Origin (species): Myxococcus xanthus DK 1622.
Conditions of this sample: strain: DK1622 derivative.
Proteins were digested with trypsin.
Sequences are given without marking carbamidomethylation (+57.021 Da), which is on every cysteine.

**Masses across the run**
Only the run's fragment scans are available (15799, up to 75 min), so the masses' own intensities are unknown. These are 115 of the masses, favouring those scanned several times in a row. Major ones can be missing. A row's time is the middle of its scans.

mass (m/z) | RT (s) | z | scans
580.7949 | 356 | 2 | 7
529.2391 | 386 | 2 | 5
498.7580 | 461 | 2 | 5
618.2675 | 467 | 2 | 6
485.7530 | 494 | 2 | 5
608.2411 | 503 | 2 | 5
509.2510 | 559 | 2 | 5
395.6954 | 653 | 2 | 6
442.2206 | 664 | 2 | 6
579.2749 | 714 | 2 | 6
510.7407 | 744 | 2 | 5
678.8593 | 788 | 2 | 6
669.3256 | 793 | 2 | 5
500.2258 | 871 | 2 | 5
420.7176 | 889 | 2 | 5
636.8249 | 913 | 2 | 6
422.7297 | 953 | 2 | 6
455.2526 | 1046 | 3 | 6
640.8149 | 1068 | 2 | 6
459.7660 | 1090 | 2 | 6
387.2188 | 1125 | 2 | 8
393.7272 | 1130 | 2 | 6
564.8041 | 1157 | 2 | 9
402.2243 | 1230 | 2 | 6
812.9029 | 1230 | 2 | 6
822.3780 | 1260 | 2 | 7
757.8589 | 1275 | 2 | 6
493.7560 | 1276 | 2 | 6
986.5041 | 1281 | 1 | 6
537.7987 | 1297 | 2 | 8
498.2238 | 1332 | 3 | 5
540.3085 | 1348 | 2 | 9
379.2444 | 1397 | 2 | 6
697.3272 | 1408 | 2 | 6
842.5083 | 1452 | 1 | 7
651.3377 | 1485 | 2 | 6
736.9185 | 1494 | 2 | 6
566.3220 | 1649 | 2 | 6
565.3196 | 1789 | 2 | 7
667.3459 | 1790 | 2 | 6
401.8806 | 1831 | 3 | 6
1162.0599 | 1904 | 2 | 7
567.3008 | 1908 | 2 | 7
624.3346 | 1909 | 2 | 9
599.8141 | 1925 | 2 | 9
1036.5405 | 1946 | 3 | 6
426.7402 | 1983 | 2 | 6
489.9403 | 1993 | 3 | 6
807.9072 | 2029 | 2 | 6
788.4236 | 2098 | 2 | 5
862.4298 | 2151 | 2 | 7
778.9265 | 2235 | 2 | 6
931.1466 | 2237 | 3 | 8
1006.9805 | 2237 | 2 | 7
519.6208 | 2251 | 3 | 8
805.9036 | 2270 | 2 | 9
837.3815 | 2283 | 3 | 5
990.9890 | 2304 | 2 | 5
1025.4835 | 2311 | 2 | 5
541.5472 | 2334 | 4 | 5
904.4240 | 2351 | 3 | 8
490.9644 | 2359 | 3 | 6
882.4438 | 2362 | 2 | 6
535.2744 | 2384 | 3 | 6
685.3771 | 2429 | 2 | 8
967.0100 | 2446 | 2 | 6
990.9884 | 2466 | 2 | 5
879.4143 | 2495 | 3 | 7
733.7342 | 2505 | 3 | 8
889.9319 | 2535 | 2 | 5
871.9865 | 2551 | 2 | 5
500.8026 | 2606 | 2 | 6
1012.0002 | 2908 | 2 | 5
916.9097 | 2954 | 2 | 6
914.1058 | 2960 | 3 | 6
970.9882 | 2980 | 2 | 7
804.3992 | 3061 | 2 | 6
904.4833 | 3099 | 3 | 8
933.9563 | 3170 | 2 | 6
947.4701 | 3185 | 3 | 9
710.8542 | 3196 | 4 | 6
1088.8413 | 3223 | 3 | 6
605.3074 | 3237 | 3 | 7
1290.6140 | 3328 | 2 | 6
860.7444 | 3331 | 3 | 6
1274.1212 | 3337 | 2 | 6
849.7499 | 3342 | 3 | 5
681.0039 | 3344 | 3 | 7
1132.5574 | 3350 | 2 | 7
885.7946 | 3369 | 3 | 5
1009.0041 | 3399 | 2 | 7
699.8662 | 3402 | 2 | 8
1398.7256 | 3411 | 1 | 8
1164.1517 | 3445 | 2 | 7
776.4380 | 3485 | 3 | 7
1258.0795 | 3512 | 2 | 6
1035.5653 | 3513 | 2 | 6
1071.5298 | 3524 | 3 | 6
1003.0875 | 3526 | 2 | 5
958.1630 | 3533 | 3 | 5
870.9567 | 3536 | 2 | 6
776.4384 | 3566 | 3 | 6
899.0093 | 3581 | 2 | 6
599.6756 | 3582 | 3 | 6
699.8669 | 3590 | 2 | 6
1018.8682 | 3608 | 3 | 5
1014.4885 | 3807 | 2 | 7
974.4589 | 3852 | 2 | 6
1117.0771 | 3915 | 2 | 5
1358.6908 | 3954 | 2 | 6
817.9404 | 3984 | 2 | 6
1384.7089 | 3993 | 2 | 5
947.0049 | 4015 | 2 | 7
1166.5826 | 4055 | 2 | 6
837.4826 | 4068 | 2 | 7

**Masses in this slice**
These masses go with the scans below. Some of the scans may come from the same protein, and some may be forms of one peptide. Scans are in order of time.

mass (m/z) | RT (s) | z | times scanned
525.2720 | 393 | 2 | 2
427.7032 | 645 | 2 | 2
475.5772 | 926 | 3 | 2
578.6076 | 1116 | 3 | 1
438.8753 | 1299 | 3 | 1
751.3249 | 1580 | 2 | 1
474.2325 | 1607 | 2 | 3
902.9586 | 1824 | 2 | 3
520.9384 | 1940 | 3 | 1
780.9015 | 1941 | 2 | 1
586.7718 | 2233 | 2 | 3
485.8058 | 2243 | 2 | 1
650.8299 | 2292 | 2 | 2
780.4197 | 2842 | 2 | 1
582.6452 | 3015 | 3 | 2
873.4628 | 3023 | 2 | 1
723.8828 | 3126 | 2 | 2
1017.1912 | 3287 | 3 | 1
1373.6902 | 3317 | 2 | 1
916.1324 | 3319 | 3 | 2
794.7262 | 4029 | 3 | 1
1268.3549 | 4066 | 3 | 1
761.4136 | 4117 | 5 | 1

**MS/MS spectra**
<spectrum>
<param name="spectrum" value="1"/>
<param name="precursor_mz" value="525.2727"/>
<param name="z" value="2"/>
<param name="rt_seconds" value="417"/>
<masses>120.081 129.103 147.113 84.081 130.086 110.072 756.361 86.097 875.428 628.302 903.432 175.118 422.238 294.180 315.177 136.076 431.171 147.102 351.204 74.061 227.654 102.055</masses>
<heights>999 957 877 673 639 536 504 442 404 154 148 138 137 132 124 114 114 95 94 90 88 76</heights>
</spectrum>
Hits:
- GTRPSEAGFK 99%
Protein: NADH-quinone oxidoreductase subunit N (nuoN, Q1DDD3)
Identified fragments: 120.081 is imm(F); 129.103 is y1-18; 147.113 is y1; 84.081 is imm(K-17); 130.086 is y1-17; 756.361 is b8; 628.302 is b6; 903.432 is b9; 422.238 is y4; 294.180 is y2; 315.177 is b3; 351.204 is y3; 74.061 is imm(T); 102.055 is imm(E)

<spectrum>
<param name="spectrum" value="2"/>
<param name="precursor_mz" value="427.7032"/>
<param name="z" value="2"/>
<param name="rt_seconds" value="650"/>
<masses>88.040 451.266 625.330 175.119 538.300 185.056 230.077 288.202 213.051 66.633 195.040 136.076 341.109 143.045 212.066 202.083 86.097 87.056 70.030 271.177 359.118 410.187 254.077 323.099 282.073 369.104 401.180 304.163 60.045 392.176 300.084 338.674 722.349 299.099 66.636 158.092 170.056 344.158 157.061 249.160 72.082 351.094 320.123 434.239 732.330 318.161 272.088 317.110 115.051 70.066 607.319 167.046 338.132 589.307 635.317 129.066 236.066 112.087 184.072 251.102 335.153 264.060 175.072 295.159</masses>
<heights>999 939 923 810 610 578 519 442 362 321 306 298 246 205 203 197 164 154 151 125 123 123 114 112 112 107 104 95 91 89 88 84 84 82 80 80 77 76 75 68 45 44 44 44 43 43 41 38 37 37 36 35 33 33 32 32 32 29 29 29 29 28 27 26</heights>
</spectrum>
Hits:
- DNSSYIR 99%
Protein: DUF1302 domain-containing protein (MXAN_2659, Q1D8Z5)
Identified fragments: 88.040 is a1; 451.266 is y3; 625.330 is y5; 175.119 is y1; 538.300 is y4; 230.077 is b2; 288.202 is y2; 213.051 is b2-17; 136.076 is imm(Y); 212.066 is b2-18; 202.083 is a2; 86.097 is imm(L/I); 87.056 is imm(N); 271.177 is y2-17; 304.163 is y5-18^2+; 60.045 is imm(S); 300.084 is b3-17; 722.349 is y6-17; 299.099 is b3-18; 158.092 is y1-17; 157.061 is internal-SS-18; 320.123 is internal-SSY-18; 434.239 is y3-17; 317.110 is b3; 607.319 is y5-18; 338.132 is internal-SSY; 112.087 is imm(R-17); 251.102 is internal-SY; 175.072 is internal-SS

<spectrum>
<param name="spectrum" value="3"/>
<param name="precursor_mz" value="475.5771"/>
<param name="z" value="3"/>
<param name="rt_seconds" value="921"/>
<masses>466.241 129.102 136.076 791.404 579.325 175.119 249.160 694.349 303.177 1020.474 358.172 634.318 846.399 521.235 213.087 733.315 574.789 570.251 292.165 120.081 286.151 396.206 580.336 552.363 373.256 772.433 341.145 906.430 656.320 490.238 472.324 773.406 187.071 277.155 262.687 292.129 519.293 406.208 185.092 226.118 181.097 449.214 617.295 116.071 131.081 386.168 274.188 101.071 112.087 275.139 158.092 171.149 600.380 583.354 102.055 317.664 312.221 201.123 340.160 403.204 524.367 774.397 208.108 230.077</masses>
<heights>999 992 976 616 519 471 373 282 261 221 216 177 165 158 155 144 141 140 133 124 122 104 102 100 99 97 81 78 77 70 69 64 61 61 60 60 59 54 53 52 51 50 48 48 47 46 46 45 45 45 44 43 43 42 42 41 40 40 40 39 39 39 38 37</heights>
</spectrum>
Hits:
- LYKNDPDIYQR 99%
Protein: DUF1302 domain-containing protein (MXAN_2659, Q1D8Z5)
Identified fragments: 466.241 is y3; 136.076 is imm(Y); 791.404 is y6; 579.325 is y4; 175.119 is y1; 249.160 is a2; 694.349 is y5; 303.177 is y2; 1020.474 is y8; 358.172 is internal-KND; 634.318 is b5; 846.399 is b7; 521.235 is internal-YKND; 213.087 is internal-DP; 574.789 is y9^2+; 292.165 is internal-YK; 286.151 is y2-17; 396.206 is y6^2+; 906.430 is y7; 656.320 is y10^2+; 277.155 is b2; 292.129 is internal-YQ; 519.293 is b4; 406.208 is internal-YKN; 185.092 is internal-DP-28; 449.214 is y3-17; 617.295 is b5-17; 101.071 is imm(Q); 112.087 is imm(R-17); 158.092 is y1-17; 317.664 is b5^2+; 230.077 is internal-ND
Probably co-isolated: KRPAVVGDQVVVR [z=3] - 274.188 is y2; 373.256 is y3; 472.324 is y4; 552.363 is b5; 600.380 is y5; 772.433 is y7

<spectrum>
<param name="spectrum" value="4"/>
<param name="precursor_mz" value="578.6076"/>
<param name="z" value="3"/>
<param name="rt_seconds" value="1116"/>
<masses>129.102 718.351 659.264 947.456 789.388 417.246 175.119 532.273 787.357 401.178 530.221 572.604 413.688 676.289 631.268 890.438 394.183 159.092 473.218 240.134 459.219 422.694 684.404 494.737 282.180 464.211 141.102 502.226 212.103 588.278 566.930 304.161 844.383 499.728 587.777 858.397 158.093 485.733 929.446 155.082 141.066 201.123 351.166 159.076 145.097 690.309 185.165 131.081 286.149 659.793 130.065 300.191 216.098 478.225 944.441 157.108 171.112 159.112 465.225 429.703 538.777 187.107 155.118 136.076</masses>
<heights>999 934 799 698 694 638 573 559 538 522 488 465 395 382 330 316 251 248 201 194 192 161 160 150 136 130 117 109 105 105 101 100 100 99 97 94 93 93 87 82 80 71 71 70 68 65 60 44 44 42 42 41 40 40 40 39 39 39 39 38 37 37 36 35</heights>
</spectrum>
Hits:
- REDEEKGTAWDLER 99%
Protein: NADH-quinone oxidoreductase subunit N (nuoN, Q1DDD3)
Identified fragments: 718.351 is y5; 659.264 is b5; 947.456 is y8; 789.388 is y6; 417.246 is y3; 175.119 is y1; 532.273 is y4; 787.357 is b6; 401.178 is b3; 530.221 is b4; 572.604 is prec-18^3+; 413.688 is b7-18^2+; 631.268 is a5; 890.438 is y7; 394.183 is b6^2+; 159.092 is imm(W); 473.218 is b8^2+; 422.694 is b7^2+; 464.211 is b8-18^2+; 502.226 is a4; 304.161 is y2; 844.383 is b7; 499.728 is b9-18^2+; 158.093 is y1-17; 929.446 is y8-18; 141.066 is internal-GT-18; 351.166 is y5-17^2+; 159.076 is internal-GT; 131.081 is internal-GT-28; 286.149 is b2; 157.108 is y1-18; 465.225 is y8-18^2+

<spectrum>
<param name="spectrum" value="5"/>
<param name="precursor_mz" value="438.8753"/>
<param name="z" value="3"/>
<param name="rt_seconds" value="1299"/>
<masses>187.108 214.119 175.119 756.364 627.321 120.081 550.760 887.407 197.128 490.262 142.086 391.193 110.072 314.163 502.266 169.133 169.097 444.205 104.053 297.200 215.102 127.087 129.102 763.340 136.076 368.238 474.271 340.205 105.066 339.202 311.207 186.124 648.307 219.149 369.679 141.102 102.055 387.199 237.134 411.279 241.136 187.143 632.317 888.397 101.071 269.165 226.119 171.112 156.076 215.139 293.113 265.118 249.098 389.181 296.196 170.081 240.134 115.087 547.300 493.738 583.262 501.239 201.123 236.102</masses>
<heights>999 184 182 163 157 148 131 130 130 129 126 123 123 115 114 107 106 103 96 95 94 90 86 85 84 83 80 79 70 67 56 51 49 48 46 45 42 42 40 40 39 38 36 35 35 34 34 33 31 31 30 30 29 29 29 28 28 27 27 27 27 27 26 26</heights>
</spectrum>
Hits:
- DVGGVMEHVSER 99%
Protein: Uncharacterized protein (MXAN_2522, Q1D9D2)
Identified fragments: 187.108 is a2; 214.119 is internal-VGG; 175.119 is y1; 756.364 is y6; 627.321 is y5; 550.760 is y10^2+; 887.407 is y7; 490.262 is y4; 391.193 is y3; 110.072 is imm(H); 314.163 is y5^2+; 444.205 is y7^2+; 104.053 is imm(M); 215.102 is b2; 369.679 is y6-18^2+; 102.055 is imm(E); 237.134 is internal-HV; 493.738 is y8^2+
Probably co-isolated: IDFNPDR [z=2] - 387.199 is y3; 501.239 is y4; 648.307 is y5; 763.340 is y6

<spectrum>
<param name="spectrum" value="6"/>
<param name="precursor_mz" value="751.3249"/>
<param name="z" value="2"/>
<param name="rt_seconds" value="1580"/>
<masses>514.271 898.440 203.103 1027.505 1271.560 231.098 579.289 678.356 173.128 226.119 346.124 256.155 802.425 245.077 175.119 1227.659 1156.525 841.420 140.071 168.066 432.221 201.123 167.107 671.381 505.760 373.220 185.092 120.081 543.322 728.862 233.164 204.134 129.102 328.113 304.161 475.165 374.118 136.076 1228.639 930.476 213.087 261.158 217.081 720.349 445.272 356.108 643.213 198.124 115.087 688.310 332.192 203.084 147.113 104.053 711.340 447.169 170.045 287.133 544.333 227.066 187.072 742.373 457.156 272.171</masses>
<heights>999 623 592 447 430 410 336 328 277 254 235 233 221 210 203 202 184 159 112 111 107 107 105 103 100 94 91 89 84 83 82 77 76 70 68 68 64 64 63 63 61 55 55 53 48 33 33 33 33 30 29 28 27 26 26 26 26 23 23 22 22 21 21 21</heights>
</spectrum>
Hits:
- TEDEEGYVFQER 99%
Protein: TonB-dependent receptor (MXAN_6911, Q1CX48)
Identified fragments: 898.440 is y7; 203.103 is a2; 1271.560 is y10; 231.098 is b2; 579.289 is y4; 678.356 is y5; 346.124 is b3; 245.077 is internal-ED; 175.119 is y1; 1156.525 is y9; 841.420 is y6; 432.221 is y3; 120.081 is imm(F); 328.113 is b3-18; 304.161 is y2; 475.165 is b4; 374.118 is internal-EDE; 136.076 is imm(Y); 213.087 is b2-18; 217.081 is internal-ED-28; 356.108 is internal-EDE-18; 643.213 is b6-18; 447.169 is a4; 287.133 is y2-17; 227.066 is internal-ED-18; 187.072 is internal-EG; 457.156 is b4-18

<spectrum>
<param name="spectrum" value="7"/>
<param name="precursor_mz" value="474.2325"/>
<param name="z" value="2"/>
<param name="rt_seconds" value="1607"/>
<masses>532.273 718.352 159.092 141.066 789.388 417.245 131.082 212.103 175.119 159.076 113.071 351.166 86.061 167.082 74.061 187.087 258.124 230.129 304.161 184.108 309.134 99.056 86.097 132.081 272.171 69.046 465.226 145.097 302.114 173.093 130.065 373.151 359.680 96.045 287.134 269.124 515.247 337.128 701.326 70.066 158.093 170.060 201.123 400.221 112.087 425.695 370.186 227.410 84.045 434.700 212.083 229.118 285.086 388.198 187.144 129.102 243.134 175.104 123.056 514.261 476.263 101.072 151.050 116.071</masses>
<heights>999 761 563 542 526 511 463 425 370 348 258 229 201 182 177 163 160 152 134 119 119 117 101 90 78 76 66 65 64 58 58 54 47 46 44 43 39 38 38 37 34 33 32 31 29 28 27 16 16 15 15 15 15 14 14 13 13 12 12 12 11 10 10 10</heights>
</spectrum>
Relative to scan 4, the neutral mass is about 786.35 Da lighter. Shared peaks include that scan's y1, y2, y3, y4, y5 and y6.
Hits:
- GTAWDLER 99%
Protein: NADH-quinone oxidoreductase subunit N (nuoN, Q1DDD3)
Identified fragments: 532.273 is y4; 718.352 is y5; 159.092 is imm(W); 141.066 is b2-18; 789.388 is y6; 417.245 is y3; 131.082 is a2; 212.103 is b3-18; 175.119 is y1; 159.076 is b2; 351.166 is y5-17^2+; 74.061 is imm(T); 258.124 is y4-17^2+; 304.161 is y2; 86.097 is imm(L/I); 465.226 is prec-18^2+; 145.097 is internal-TA-28; 302.114 is internal-WD; 173.093 is internal-TA; 373.151 is internal-AWD; 359.680 is y5^2+; 287.134 is y2-17; 515.247 is y4-17; 701.326 is y5-17; 158.093 is y1-17; 201.123 is internal-DL-28; 400.221 is y3-17; 112.087 is imm(R-17); 84.045 is imm(E-18); 229.118 is internal-DL; 243.134 is internal-LE; 514.261 is y4-18

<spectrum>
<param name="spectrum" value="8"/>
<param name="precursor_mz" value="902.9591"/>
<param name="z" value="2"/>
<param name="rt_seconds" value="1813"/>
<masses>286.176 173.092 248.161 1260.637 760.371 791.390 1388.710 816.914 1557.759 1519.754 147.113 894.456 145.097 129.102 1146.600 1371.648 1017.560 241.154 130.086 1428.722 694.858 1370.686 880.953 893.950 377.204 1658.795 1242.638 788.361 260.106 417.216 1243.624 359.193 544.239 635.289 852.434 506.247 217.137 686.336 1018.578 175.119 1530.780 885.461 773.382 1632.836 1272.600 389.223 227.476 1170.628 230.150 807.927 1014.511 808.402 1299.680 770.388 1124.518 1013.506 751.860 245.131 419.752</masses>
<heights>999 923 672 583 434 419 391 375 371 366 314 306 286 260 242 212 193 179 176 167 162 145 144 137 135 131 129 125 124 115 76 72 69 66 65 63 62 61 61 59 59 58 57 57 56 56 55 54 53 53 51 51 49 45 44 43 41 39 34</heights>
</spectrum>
Hits:
- TALMQNELIREEETK 99%
Protein: DUF1302 domain-containing protein (MXAN_2659, Q1D8Z5)
Identified fragments: 286.176 is b3; 173.092 is b2; 248.161 is y2; 1260.637 is y10; 760.371 is y12^2+; 791.390 is y6; 1388.710 is y11; 816.914 is y13^2+; 1557.759 is b13; 1519.754 is y12; 147.113 is y1; 894.456 is prec-17^2+; 145.097 is a2; 129.102 is y1-18; 1146.600 is y9; 1017.560 is y8; 130.086 is y1-17; 1428.722 is b12; 694.858 is y11^2+; 1370.686 is y11-18; 893.950 is prec-18^2+; 377.204 is y3; 1658.795 is b14; 1242.638 is y10-18; 788.361 is b7; 260.106 is internal-MQ; 417.216 is b4; 1243.624 is y10-17; 359.193 is y3-18; 544.239 is internal-REEE; 635.289 is y5; 852.434 is y14^2+; 506.247 is y4; 217.137 is internal-LM-28; 686.336 is y11-17^2+; 773.382 is y6-18; 1632.836 is y13; 389.223 is a4; 1170.628 is b10; 230.150 is y2-18; 808.402 is y13-17^2+; 1299.680 is b11; 770.388 is b13-18^2+; 751.860 is y12-17^2+; 245.131 is internal-LM

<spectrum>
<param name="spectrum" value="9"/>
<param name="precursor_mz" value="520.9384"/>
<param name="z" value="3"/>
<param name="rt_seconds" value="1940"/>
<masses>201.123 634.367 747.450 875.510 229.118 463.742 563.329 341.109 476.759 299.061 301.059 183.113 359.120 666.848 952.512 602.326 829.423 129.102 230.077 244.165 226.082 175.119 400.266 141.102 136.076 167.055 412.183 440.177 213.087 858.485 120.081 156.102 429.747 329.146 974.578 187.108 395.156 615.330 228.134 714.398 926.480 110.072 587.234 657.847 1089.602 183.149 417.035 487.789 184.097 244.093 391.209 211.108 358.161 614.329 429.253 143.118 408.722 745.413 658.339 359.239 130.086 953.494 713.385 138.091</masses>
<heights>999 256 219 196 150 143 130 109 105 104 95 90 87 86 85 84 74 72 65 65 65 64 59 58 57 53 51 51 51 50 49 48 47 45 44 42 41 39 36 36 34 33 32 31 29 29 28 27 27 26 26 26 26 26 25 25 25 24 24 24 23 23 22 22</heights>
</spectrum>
Hits:
- DLENDVQLAYRPK 99%
Protein: TonB-dependent receptor (MXAN_6911, Q1CX48)
Identified fragments: 201.123 is a2; 634.367 is y5; 747.450 is y6; 875.510 is y7; 229.118 is b2; 563.329 is y4; 341.109 is internal-END-18; 359.120 is internal-END; 666.848 is y11^2+; 602.326 is y10^2+; 129.102 is y1-18; 230.077 is internal-ND; 244.165 is y2; 226.082 is internal-EN-18; 400.266 is y3; 136.076 is imm(Y); 858.485 is y7-17; 429.747 is y7-17^2+; 329.146 is internal-NDV; 974.578 is y8; 228.134 is internal-VQ; 587.234 is b5; 657.847 is y11-18^2+; 1089.602 is y9; 487.789 is y8^2+; 244.093 is internal-EN; 391.209 is internal-AYR; 211.108 is b2-18; 358.161 is b3; 658.339 is y11-17^2+; 130.086 is y1-17

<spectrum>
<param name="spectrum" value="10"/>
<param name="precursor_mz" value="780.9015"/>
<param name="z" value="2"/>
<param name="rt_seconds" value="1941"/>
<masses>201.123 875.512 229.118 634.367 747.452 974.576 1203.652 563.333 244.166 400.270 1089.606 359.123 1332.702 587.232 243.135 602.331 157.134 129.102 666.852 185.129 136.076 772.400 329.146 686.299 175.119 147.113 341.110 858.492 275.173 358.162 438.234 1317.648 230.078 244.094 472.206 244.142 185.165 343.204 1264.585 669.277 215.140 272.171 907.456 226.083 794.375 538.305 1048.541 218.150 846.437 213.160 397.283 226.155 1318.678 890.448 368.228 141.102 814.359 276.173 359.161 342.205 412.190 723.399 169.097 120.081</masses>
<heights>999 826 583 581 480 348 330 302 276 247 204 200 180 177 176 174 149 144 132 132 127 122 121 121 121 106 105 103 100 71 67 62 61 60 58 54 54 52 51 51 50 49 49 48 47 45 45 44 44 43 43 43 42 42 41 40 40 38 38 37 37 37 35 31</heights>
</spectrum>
Same neutral mass as scan 9, in a different charge state and at about the same time. The peaks in common include scan 9's y4, y5, y6, y7, y8, y9, y10^2+ and y11^2+.
Hits:
- DLENDVQLAYRPK 99%
Protein: TonB-dependent receptor (MXAN_6911, Q1CX48)
Identified fragments: 201.123 is a2; 875.512 is y7; 229.118 is b2; 634.367 is y5; 747.452 is y6; 974.576 is y8; 1203.652 is y10; 563.333 is y4; 244.166 is y2; 400.270 is y3; 1089.606 is y9; 359.123 is internal-END; 1332.702 is y11; 587.232 is b5; 243.135 is internal-LE; 602.331 is y10^2+; 157.134 is internal-LA-28; 129.102 is y1-18; 666.852 is y11^2+; 185.129 is internal-LA; 136.076 is imm(Y); 772.400 is prec-17^2+; 329.146 is internal-NDV; 686.299 is b6; 147.113 is y1; 341.110 is internal-END-18; 858.492 is y7-17; 358.162 is b3; 1317.648 is b11; 230.078 is internal-ND; 244.094 is internal-EN; 472.206 is b4; 669.277 is b6-17; 215.140 is internal-LE-28; 226.083 is internal-EN-18; 226.155 is y2-18; 814.359 is b7; 723.399 is y12^2+

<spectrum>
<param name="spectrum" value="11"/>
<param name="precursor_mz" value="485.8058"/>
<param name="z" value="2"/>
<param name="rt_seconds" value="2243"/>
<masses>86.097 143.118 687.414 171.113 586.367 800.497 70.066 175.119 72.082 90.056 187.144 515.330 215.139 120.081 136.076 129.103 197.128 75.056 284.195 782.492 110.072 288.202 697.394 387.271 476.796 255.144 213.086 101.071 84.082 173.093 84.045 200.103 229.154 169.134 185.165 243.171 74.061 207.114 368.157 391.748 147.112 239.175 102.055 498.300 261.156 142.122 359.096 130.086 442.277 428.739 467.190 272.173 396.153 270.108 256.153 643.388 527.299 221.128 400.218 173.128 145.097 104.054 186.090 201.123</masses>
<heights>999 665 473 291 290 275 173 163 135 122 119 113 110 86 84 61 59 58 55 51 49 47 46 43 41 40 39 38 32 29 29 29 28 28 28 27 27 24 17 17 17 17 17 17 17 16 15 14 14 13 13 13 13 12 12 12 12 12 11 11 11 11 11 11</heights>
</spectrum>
Hits:
- GILTAQVLR 99%
Protein: Uncharacterized protein (MXAN_2522, Q1D9D2)
Identified fragments: 86.097 is imm(L/I); 143.118 is a2; 687.414 is y6; 171.113 is b2; 586.367 is y5; 800.497 is y7; 175.119 is y1; 72.082 is imm(V); 187.144 is internal-LT-28; 515.330 is y4; 215.139 is internal-LT; 197.128 is internal-LT-18; 284.195 is b3; 782.492 is y7-18; 288.202 is y2; 387.271 is y3; 476.796 is prec-18^2+; 101.071 is imm(Q); 173.093 is internal-TA; 84.045 is imm(Q-17); 200.103 is internal-AQ; 74.061 is imm(T); 391.748 is y7-18^2+; 498.300 is y4-17; 400.218 is internal-TAQV; 145.097 is internal-TA-28

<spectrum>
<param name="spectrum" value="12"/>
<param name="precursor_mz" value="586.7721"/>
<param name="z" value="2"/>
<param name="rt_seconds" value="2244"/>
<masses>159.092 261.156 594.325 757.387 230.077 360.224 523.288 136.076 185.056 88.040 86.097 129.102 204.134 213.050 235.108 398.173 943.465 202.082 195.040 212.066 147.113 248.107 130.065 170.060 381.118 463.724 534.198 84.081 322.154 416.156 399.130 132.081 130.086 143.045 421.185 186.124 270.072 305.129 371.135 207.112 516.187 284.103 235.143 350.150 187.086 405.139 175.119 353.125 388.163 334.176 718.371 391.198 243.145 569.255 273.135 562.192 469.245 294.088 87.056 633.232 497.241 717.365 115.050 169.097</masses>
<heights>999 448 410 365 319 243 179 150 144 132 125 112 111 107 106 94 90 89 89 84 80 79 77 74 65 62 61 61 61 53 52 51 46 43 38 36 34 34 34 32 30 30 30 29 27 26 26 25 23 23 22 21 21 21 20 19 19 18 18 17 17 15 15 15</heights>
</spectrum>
Hits:
- DNWYAYVGGK 99%
Protein: DUF1302 domain-containing protein (MXAN_2659, Q1D8Z5)
Identified fragments: 159.092 is imm(W); 261.156 is y3; 594.325 is y6; 757.387 is y7; 230.077 is b2; 360.224 is y4; 523.288 is y5; 136.076 is imm(Y); 88.040 is a1; 129.102 is y1-18; 204.134 is y2; 213.050 is b2-17; 235.108 is internal-YA; 398.173 is internal-YAY; 943.465 is y8; 202.082 is a2; 212.066 is b2-18; 147.113 is y1; 463.724 is y8-17^2+; 84.081 is imm(K-17); 322.154 is internal-WY-28; 416.156 is b3; 399.130 is b3-17; 130.086 is y1-17; 421.185 is internal-WYA; 186.124 is y2-18; 207.112 is internal-YA-28; 350.150 is internal-WY; 388.163 is a3; 334.176 is internal-AYV; 391.198 is internal-AYVG; 243.145 is y3-18; 562.192 is b4-17; 87.056 is imm(N); 633.232 is b5-17; 497.241 is internal-YAYV; 115.050 is internal-GG

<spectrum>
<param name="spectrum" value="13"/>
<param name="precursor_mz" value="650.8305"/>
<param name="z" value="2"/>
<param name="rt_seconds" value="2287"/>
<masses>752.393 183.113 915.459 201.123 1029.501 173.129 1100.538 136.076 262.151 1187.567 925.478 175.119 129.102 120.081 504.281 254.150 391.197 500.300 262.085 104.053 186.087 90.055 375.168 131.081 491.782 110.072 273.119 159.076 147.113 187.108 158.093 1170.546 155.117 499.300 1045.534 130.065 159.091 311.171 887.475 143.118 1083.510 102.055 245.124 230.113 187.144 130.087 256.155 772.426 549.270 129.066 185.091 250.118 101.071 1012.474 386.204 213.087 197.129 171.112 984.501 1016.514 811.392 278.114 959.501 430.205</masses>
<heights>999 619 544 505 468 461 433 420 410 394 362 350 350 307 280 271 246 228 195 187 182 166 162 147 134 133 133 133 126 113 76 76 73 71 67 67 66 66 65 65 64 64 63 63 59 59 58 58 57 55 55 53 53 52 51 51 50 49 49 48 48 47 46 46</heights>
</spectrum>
Hits:
- LSANYTFLESR 99%
Protein: TonB-dependent receptor (MXAN_6911, Q1CX48)
Identified fragments: 752.393 is y6; 183.113 is b2-18; 915.459 is y7; 201.123 is b2; 1029.501 is y8; 173.129 is a2; 1100.538 is y9; 136.076 is imm(Y); 262.151 is y2; 1187.567 is y10; 175.119 is y1; 120.081 is imm(F); 504.281 is y4; 254.150 is b3-18; 391.197 is y3; 186.087 is internal-AN; 131.081 is internal-SA-28; 273.119 is internal-SAN; 159.076 is internal-SA; 158.093 is y1-17; 1170.546 is y10-17; 1083.510 is y9-17; 102.055 is imm(E); 245.124 is y2-17; 549.270 is b5; 250.118 is internal-NY-28; 1012.474 is y8-17; 386.204 is b4; 278.114 is internal-NY

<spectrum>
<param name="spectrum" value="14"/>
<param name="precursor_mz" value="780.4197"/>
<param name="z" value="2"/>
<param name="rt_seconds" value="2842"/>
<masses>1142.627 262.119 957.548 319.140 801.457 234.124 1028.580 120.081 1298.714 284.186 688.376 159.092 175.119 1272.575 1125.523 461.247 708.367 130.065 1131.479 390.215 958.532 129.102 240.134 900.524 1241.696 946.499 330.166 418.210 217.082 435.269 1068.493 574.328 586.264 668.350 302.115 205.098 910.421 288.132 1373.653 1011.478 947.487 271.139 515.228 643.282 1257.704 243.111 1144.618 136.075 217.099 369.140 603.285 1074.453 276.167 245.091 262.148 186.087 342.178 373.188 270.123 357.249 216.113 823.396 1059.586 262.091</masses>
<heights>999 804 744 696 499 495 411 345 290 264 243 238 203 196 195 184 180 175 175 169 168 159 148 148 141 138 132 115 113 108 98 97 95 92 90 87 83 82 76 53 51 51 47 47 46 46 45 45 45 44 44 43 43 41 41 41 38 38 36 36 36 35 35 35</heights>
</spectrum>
Hits:
- NFGVNAGVLNLANTR 50%
- NFGVNAGVLNIANTR 50%
The sequence fits with Ile and with Leu.
Protein: TonB-dependent receptor (MXAN_6911, Q1CX48)
Identified fragments (best match): 1142.627 is y11; 262.119 is b2; 957.548 is y9; 319.140 is b3; 801.457 is y7; 234.124 is a2; 1028.580 is y10; 120.081 is imm(F); 1298.714 is y13; 688.376 is y6; 175.119 is y1; 461.247 is y4; 390.215 is y3; 900.524 is y8; 1241.696 is y12; 418.210 is b4; 574.328 is y5; 586.264 is b6-17; 302.115 is b3-17; 205.098 is internal-FG; 271.139 is internal-GVN; 515.228 is b5-17; 643.282 is b7-17; 243.111 is internal-NAG; 603.285 is b6; 276.167 is y2; 245.091 is b2-17; 186.087 is internal-NA; 342.178 is internal-GVNA; 373.188 is y3-17
Probably co-isolated: WTFGGTSDGTDFIR [z=2] - 288.132 is b2; 435.269 is y3; 708.367 is y6; 823.396 is y7; 910.421 is y8; 1011.478 is y9; 1068.493 is y10; 1125.523 is y11

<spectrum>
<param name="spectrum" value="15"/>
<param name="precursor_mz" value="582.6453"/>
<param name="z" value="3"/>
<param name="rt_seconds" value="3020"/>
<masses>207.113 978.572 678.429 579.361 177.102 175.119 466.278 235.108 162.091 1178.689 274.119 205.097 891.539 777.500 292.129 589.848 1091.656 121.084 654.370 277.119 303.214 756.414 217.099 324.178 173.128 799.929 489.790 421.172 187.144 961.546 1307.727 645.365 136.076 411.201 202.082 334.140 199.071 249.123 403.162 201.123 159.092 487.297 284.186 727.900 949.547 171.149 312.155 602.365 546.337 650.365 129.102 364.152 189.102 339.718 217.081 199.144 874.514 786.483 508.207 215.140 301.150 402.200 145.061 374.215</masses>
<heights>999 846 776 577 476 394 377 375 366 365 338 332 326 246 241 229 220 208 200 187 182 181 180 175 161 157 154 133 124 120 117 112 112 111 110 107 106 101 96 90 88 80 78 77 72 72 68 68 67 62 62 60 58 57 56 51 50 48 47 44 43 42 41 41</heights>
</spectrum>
Hits:
- FSGFESLSNVVLYKR 99%
Protein: DUF1302 domain-containing protein (MXAN_2659, Q1D8Z5)
Identified fragments: 207.113 is a2; 978.572 is y8; 678.429 is y5; 579.361 is y4; 177.102 is internal-GF-28; 175.119 is y1; 466.278 is y3; 235.108 is b2; 1178.689 is y10; 274.119 is b3-18; 205.097 is internal-GF; 891.539 is y7; 777.500 is y6; 292.129 is b3; 589.848 is y10^2+; 1091.656 is y9; 654.370 is y11^2+; 277.119 is internal-FE; 303.214 is y2; 756.414 is y13^2+; 217.099 is b2-18; 173.128 is internal-SL-28; 799.929 is y14^2+; 489.790 is y8^2+; 421.172 is internal-SGFE; 961.546 is y8-17; 1307.727 is y11; 645.365 is y11-18^2+; 136.076 is imm(Y); 202.082 is internal-SN; 334.140 is internal-GFE; 199.071 is internal-ES-18; 249.123 is internal-FE-28; 201.123 is internal-SL; 727.900 is y12^2+; 171.149 is internal-VV-28; 546.337 is y9^2+; 364.152 is internal-FES; 339.718 is y5^2+; 217.081 is internal-ES; 199.144 is internal-VV; 874.514 is y7-17; 301.150 is internal-SNV; 402.200 is internal-SLSN; 145.061 is internal-SG

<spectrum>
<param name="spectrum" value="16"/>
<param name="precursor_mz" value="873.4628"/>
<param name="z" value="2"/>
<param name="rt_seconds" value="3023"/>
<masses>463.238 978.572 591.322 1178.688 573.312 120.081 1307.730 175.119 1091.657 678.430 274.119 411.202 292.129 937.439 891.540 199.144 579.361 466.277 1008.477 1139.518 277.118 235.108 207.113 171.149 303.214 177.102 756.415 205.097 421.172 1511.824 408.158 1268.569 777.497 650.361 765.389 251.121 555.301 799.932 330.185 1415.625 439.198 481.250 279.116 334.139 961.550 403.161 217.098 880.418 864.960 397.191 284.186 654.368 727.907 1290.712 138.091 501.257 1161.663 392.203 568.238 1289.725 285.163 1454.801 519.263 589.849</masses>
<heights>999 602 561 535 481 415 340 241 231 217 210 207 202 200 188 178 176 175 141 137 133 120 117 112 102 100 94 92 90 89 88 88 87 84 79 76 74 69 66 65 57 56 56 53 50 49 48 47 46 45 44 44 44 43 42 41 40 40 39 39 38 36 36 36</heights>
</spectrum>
The same neutral mass as scan 15, at another charge and at about the same time. Recurring here: scan 15's y9, y10, y10^2+, y11, y11^2+, y12^2+, y13^2+ and y14^2+.
Hits:
- FSGFESLSNVVLYKR 99%
Protein: DUF1302 domain-containing protein (MXAN_2659, Q1D8Z5)
Identified fragments: 978.572 is y8; 1178.688 is y10; 120.081 is imm(F); 1307.730 is y11; 175.119 is y1; 1091.657 is y9; 678.430 is y5; 274.119 is b3-18; 411.202 is a4; 292.129 is b3; 891.540 is y7; 199.144 is internal-VV; 579.361 is y4; 466.277 is y3; 277.118 is internal-FE; 235.108 is b2; 207.113 is a2; 171.149 is internal-VV-28; 303.214 is y2; 177.102 is internal-GF-28; 756.415 is y13^2+; 205.097 is internal-GF; 421.172 is internal-SGFE; 1511.824 is y13; 777.497 is y6; 799.932 is y14^2+; 439.198 is b4; 334.139 is internal-GFE; 961.550 is y8-17; 217.098 is b2-18; 654.368 is y11^2+; 727.907 is y12^2+; 1290.712 is y11-17; 1161.663 is y10-17; 568.238 is b5; 1289.725 is y11-18; 1454.801 is y12; 589.849 is y10^2+

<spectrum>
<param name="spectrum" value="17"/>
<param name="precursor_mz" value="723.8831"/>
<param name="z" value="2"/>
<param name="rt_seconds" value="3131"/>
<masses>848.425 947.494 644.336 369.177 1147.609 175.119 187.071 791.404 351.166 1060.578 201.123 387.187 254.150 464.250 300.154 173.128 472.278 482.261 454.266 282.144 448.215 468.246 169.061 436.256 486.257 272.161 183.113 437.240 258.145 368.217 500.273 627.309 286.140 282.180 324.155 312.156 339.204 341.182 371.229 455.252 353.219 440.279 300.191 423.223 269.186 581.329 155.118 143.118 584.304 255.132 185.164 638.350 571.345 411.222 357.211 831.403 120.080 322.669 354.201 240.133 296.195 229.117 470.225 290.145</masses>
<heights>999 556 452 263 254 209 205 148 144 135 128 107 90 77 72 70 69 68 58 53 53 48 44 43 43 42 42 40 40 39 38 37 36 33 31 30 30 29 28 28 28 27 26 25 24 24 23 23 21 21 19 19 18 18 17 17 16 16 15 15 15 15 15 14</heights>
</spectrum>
Hits:
- EGISLVGFPVSADR 99%
Protein: DUF1302 domain-containing protein (MXAN_2659, Q1D8Z5)
Identified fragments: 848.425 is y8; 947.494 is y9; 644.336 is y6; 369.177 is b4-18; 1147.609 is y11; 175.119 is y1; 187.071 is b2; 791.404 is y7; 1060.578 is y10; 201.123 is internal-IS; 387.187 is b4; 300.154 is b3; 173.128 is internal-IS-28; 472.278 is a5; 482.261 is b5-18; 282.144 is b3-18; 448.215 is y4; 169.061 is b2-18; 272.161 is a3; 183.113 is internal-IS-18; 258.145 is internal-GIS; 500.273 is b5; 627.309 is y6-17; 282.180 is internal-SLV-18; 371.229 is internal-GISL; 300.191 is internal-SLV; 581.329 is b6-18; 638.350 is b7-18; 357.211 is internal-SLVG; 831.403 is y8-17; 120.080 is imm(F); 240.133 is internal-GIS-18; 470.225 is internal-PVSAD; 290.145 is y2

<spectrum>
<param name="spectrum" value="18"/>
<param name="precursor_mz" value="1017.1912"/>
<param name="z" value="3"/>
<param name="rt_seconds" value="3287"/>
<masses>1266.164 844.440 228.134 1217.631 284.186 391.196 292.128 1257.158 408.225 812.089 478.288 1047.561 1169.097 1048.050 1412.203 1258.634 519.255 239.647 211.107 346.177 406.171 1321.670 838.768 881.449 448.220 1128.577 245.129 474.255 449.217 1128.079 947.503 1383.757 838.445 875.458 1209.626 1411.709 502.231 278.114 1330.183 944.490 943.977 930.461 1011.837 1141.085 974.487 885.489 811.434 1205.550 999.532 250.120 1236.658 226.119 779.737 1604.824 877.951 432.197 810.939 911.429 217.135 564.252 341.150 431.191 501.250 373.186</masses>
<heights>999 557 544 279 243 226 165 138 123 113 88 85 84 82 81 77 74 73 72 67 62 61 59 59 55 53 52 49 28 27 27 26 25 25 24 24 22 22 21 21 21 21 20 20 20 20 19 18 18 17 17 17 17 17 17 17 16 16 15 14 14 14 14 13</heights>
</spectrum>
Hits:
- LNYQPPGWSEKEGISLVGFPVSADRFR 90%
Protein: DUF1302 domain-containing protein (MXAN_2659, Q1D8Z5)
Identified fragments: 1266.164 is y23^2+; 228.134 is b2; 1217.631 is y22^2+; 391.196 is b3; 292.128 is internal-YQ; 1257.158 is y23-18^2+; 478.288 is y3; 1047.561 is y19^2+; 1169.097 is y21^2+; 519.255 is b4; 239.647 is y3^2+; 211.107 is b2-17; 406.171 is internal-NYQ; 1321.670 is y24-17^2+; 245.129 is internal-FP; 474.255 is y8^2+; 947.503 is y8; 875.458 is y16^2+; 1411.709 is y25^2+; 502.231 is b4-17; 278.114 is internal-NY; 1330.183 is y24^2+; 1141.085 is b21-18^2+; 811.434 is y15^2+ iso1; 250.120 is internal-NY-28; 226.119 is internal-QP; 810.939 is y15^2+; 501.250 is b4-18; 373.186 is b3-18

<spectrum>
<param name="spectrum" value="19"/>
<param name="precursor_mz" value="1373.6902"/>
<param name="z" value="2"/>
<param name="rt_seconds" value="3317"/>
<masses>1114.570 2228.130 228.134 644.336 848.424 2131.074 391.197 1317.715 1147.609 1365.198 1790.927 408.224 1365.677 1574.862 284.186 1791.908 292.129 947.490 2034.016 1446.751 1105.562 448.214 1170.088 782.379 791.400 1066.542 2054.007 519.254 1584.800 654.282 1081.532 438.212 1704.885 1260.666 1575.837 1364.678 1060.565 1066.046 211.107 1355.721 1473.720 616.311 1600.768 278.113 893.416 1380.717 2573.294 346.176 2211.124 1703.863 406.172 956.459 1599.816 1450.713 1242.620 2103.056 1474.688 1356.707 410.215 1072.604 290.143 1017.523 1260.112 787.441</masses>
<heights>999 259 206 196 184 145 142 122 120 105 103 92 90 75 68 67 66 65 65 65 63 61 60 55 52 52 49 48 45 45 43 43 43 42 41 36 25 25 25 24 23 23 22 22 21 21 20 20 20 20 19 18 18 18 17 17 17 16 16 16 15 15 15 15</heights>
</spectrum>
Compared with scan 18, the neutral mass is about 303.19 Da lighter. The peaks in common include scan 18's b2, b3 and b4. Moved by the same mass, divided by the ion's charge: that scan's y21^2+ to 1017.523 (y19^2+ here), y22^2+ to 1066.046 (y20^2+ here), y23^2+ to 1114.570 (y21^2+ here).
Hits:
- LNYQPPGWSEKEGISLVGFPVSADR 99%
Protein: DUF1302 domain-containing protein (MXAN_2659, Q1D8Z5)
Identified fragments: 1114.570 is y21^2+; 2228.130 is y21; 228.134 is b2; 644.336 is y6; 848.424 is y8; 2131.074 is y20; 391.197 is b3; 1317.715 is y13; 1147.609 is y11; 1790.927 is y17; 1574.862 is y15; 292.129 is internal-YQ; 947.490 is y9; 2034.016 is y19; 1446.751 is y14; 1105.562 is y21-18^2+; 448.214 is y4; 1170.088 is y22-17^2+; 791.400 is y7; 1066.542 is y20^2+ iso1; 519.254 is b4; 438.212 is internal-PPGW; 1364.678 is prec-18^2+; 1060.565 is y10; 1066.046 is y20^2+; 211.107 is b2-17; 616.311 is b5; 278.113 is internal-NY; 2211.124 is y21-17; 406.172 is internal-NYQ; 956.459 is b8; 2103.056 is b19; 290.143 is y2; 1017.523 is y19^2+

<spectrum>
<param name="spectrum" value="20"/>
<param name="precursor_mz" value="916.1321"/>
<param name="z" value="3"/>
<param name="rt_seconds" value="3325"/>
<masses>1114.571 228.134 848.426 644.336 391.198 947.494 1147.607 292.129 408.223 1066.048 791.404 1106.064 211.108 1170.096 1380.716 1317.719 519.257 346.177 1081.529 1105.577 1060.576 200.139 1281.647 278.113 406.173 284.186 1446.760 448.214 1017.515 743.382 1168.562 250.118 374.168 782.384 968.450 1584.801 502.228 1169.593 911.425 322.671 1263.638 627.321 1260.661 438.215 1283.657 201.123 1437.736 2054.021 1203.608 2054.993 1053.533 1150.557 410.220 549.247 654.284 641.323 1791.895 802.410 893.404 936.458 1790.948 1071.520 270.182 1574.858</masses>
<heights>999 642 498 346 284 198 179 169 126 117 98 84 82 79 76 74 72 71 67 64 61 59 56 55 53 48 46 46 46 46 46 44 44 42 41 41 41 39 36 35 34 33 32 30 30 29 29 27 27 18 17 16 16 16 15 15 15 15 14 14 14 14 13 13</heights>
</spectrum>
Same neutral mass as scan 19, in a different charge state and at about the same time. Recurring here: scan 19's y10, y11, y13, y14, y15, y19^2+, y20^2+ and y21^2+.
Hits:
- LNYQPPGWSEKEGISLVGFPVSADR 99%
Protein: DUF1302 domain-containing protein (MXAN_2659, Q1D8Z5)
Identified fragments: 1114.571 is y21^2+; 228.134 is b2; 848.426 is y8; 644.336 is y6; 391.198 is b3; 947.494 is y9; 1147.607 is y11; 292.129 is internal-YQ; 1066.048 is y20^2+; 791.404 is y7; 1106.064 is y21-17^2+; 211.108 is b2-17; 1170.096 is y22-17^2+; 1317.719 is y13; 519.257 is b4; 1060.576 is y10; 200.139 is a2; 278.113 is internal-NY; 406.173 is internal-NYQ; 1446.760 is y14; 448.214 is y4; 1017.515 is y19^2+; 250.118 is internal-NY-28; 374.168 is b3-17; 502.228 is b4-17; 1169.593 is y22-18^2+; 322.671 is y6^2+; 438.215 is internal-PPGW; 201.123 is internal-IS; 654.284 is internal-PPGWSE; 270.182 is internal-LVG; 1574.858 is y15

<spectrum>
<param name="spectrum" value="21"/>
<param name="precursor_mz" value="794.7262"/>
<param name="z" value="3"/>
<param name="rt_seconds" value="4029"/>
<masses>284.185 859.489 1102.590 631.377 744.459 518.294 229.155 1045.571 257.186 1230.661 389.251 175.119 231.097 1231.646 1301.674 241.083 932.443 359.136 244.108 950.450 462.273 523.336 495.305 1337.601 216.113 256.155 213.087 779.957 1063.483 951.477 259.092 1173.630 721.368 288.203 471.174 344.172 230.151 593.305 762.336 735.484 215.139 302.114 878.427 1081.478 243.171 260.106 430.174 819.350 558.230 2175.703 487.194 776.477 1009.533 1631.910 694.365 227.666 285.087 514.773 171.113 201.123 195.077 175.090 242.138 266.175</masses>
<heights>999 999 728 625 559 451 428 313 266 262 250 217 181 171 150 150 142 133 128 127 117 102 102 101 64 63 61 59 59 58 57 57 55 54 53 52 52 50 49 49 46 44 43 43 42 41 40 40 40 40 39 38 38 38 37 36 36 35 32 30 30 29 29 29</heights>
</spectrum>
Hits:
- EEETKYGLMAGAGWDILETLR 99%
Protein: DUF1302 domain-containing protein (MXAN_2659, Q1D8Z5)
Identified fragments: 859.489 is y7; 1102.590 is y9; 631.377 is y5; 744.459 is y6; 518.294 is y4; 1045.571 is y8; 1230.661 is y11; 389.251 is y3; 175.119 is y1; 231.097 is a2; 1301.674 is y12; 241.083 is b2-18; 932.443 is b8-18; 359.136 is internal-GWD; 244.108 is internal-GW; 950.450 is b8; 462.273 is internal-KYGL; 1337.601 is b13; 216.113 is internal-GW-28; 1063.483 is b9-18; 259.092 is b2; 1173.630 is y10; 288.203 is y2; 471.174 is b4-18; 230.151 is internal-TK; 762.336 is b14^2+; 215.139 is internal-TL; 302.114 is internal-WD; 1081.478 is b9; 260.106 is internal-MAG; 430.174 is internal-AGWD; 819.350 is b7-18; 514.773 is y8-17^2+; 171.113 is internal-GL

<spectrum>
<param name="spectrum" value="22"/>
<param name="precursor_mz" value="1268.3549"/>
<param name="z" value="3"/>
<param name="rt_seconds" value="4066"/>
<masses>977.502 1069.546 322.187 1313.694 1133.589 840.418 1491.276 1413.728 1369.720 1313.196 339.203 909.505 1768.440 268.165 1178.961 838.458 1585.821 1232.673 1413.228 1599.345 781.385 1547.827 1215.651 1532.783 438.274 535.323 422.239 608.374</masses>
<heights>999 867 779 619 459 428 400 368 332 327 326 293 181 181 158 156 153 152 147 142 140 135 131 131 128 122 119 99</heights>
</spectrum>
Hits:
- GLVPGLATLGVEAPVNAAGVSGQIVYHVGVPVGTSVDFR 90%
Protein: DUF1302 domain-containing protein (MXAN_2659, Q1D8Z5)
Identified fragments: 977.502 is y9; 322.187 is y2; 1313.694 is y26^2+ iso1; 1133.589 is y11; 1491.276 is y30^2+; 1413.728 is y28^2+ iso1; 1369.720 is y13; 1313.196 is y26^2+; 339.203 is internal-PGLA; 268.165 is internal-PGL; 1232.673 is y12; 1413.228 is y28^2+; 781.385 is y7; 1547.827 is y31^2+; 1215.651 is y12-17; 1532.783 is y14; 608.374 is b7

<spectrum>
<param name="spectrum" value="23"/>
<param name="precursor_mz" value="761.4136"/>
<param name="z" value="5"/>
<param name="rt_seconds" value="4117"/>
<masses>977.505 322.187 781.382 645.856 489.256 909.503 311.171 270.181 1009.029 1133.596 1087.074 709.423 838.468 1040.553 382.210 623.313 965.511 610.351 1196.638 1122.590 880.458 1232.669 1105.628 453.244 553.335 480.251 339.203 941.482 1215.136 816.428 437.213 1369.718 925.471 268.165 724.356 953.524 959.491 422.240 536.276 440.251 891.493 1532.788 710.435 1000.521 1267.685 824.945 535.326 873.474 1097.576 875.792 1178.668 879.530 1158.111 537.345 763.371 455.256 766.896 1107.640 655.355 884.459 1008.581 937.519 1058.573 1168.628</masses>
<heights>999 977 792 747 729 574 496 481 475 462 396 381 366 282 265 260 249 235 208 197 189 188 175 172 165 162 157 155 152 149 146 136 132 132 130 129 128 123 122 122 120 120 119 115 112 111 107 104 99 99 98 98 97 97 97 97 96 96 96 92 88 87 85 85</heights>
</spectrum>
Same neutral mass as scan 22, at another charge. Recurring here: scan 22's y2, y7, y9, y11, y12, y13 and y14.
Hits:
- GLVPGLATLGVEAPVNAAGVSGQIVYHVGVPVGTSVDFR 99%
Protein: DUF1302 domain-containing protein (MXAN_2659, Q1D8Z5)
Identified fragments: 977.505 is y9; 322.187 is y2; 781.382 is y7; 489.256 is y9^2+; 311.171 is internal-PVN; 270.181 is b3; 1009.029 is y19^2+; 1133.596 is y11; 1087.074 is y21^2+; 709.423 is b8; 382.210 is internal-APVN; 623.313 is y5; 965.511 is y18^2+; 1122.590 is y22^2+; 880.458 is y8; 1232.669 is y12; 453.244 is internal-PVNAA; 553.335 is internal-PGLATL; 480.251 is y9-18^2+; 339.203 is internal-PGLA; 1215.136 is y24^2+; 816.428 is y15^2+; 437.213 is y3; 1369.718 is y13; 268.165 is internal-PGL; 724.356 is y6; 959.491 is y9-18; 536.276 is y4; 440.251 is internal-PGLAT; 1532.788 is y14; 1000.521 is y19-17^2+; 875.792 is y26^3+; 1178.668 is b13; 879.530 is b10; 1158.111 is y23^2+; 537.345 is b6; 763.371 is y7-18; 766.896 is y14^2+; 1107.640 is b12; 1058.573 is y20^2+

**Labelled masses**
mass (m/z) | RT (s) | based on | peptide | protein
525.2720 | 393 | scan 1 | GTRPSEAGFK | nuoN
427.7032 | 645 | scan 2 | DNSSYIR | DUF1302 domain-containing protein (Q1D8Z5)
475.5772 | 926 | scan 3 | LYKNDPDIYQR | DUF1302 domain-containing protein (Q1D8Z5)
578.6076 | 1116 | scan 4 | REDEEKGTAWDLER | nuoN
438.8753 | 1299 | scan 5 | DVGGVMEHVSER | Uncharacterized protein (Q1D9D2)
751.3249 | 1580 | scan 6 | TEDEEGYVFQER | TonB-dependent receptor (Q1CX48)
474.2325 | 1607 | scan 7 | GTAWDLER | nuoN
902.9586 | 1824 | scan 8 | TALMQNELIREEETK | DUF1302 domain-containing protein (Q1D8Z5)
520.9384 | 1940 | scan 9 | DLENDVQLAYRPK | TonB-dependent receptor (Q1CX48)
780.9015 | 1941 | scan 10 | DLENDVQLAYRPK | TonB-dependent receptor (Q1CX48)
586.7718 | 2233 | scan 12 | DNWYAYVGGK | DUF1302 domain-containing protein (Q1D8Z5)
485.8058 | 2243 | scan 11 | GILTAQVLR | Uncharacterized protein (Q1D9D2)
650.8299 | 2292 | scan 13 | LSANYTFLESR | TonB-dependent receptor (Q1CX48)
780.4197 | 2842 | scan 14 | NFGVNAGVLNLANTR (I or L uncertain) | TonB-dependent receptor (Q1CX48)
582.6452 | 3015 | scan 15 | FSGFESLSNVVLYKR | DUF1302 domain-containing protein (Q1D8Z5)
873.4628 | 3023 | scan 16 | FSGFESLSNVVLYKR | DUF1302 domain-containing protein (Q1D8Z5)
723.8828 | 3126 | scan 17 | EGISLVGFPVSADR | DUF1302 domain-containing protein (Q1D8Z5)
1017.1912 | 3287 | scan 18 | LNYQPPGWSEKEGISLVGFPVSADRFR | DUF1302 domain-containing protein (Q1D8Z5)
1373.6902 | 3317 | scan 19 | LNYQPPGWSEKEGISLVGFPVSADR | DUF1302 domain-containing protein (Q1D8Z5)
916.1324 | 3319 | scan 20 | LNYQPPGWSEKEGISLVGFPVSADR | DUF1302 domain-containing protein (Q1D8Z5)
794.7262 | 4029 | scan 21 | EEETKYGLMAGAGWDILETLR | DUF1302 domain-containing protein (Q1D8Z5)
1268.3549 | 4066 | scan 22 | GLVPGLATLGVEAPVNAAGVSGQIVYHVGVPVGTSVDFR | DUF1302 domain-containing protein (Q1D8Z5)
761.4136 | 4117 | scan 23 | GLVPGLATLGVEAPVNAAGVSGQIVYHVGVPVGTSVDFR | DUF1302 domain-containing protein (Q1D8Z5)

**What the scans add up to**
- Scans 1, 4 and 7: 3 peptides of NADH-quinone oxidoreductase subunit N (nuoN, Q1DDD3). These scans cover residues 156-165 and 383-396 of its 519 residues.
- Scans 2, 3, 8, 12, 15, 16, 17, 18, 19, 20, 21, 22 and 23: 10 peptides of DUF1302 domain-containing protein (MXAN_2659, Q1D8Z5). These scans cover residues 71-85, 115-148, 182-222 and 233-282 of its 511 residues.
- Scans 5 and 11: 2 peptides of Uncharacterized protein (MXAN_2522, Q1D9D2). These scans cover residues 56-67 and 83-91 of its 170 residues.
- Scans 6, 9, 10, 13 and 14: 4 peptides of TonB-dependent receptor (MXAN_6911, Q1CX48). These scans cover residues 552-575 and 626-652 of its 664 residues.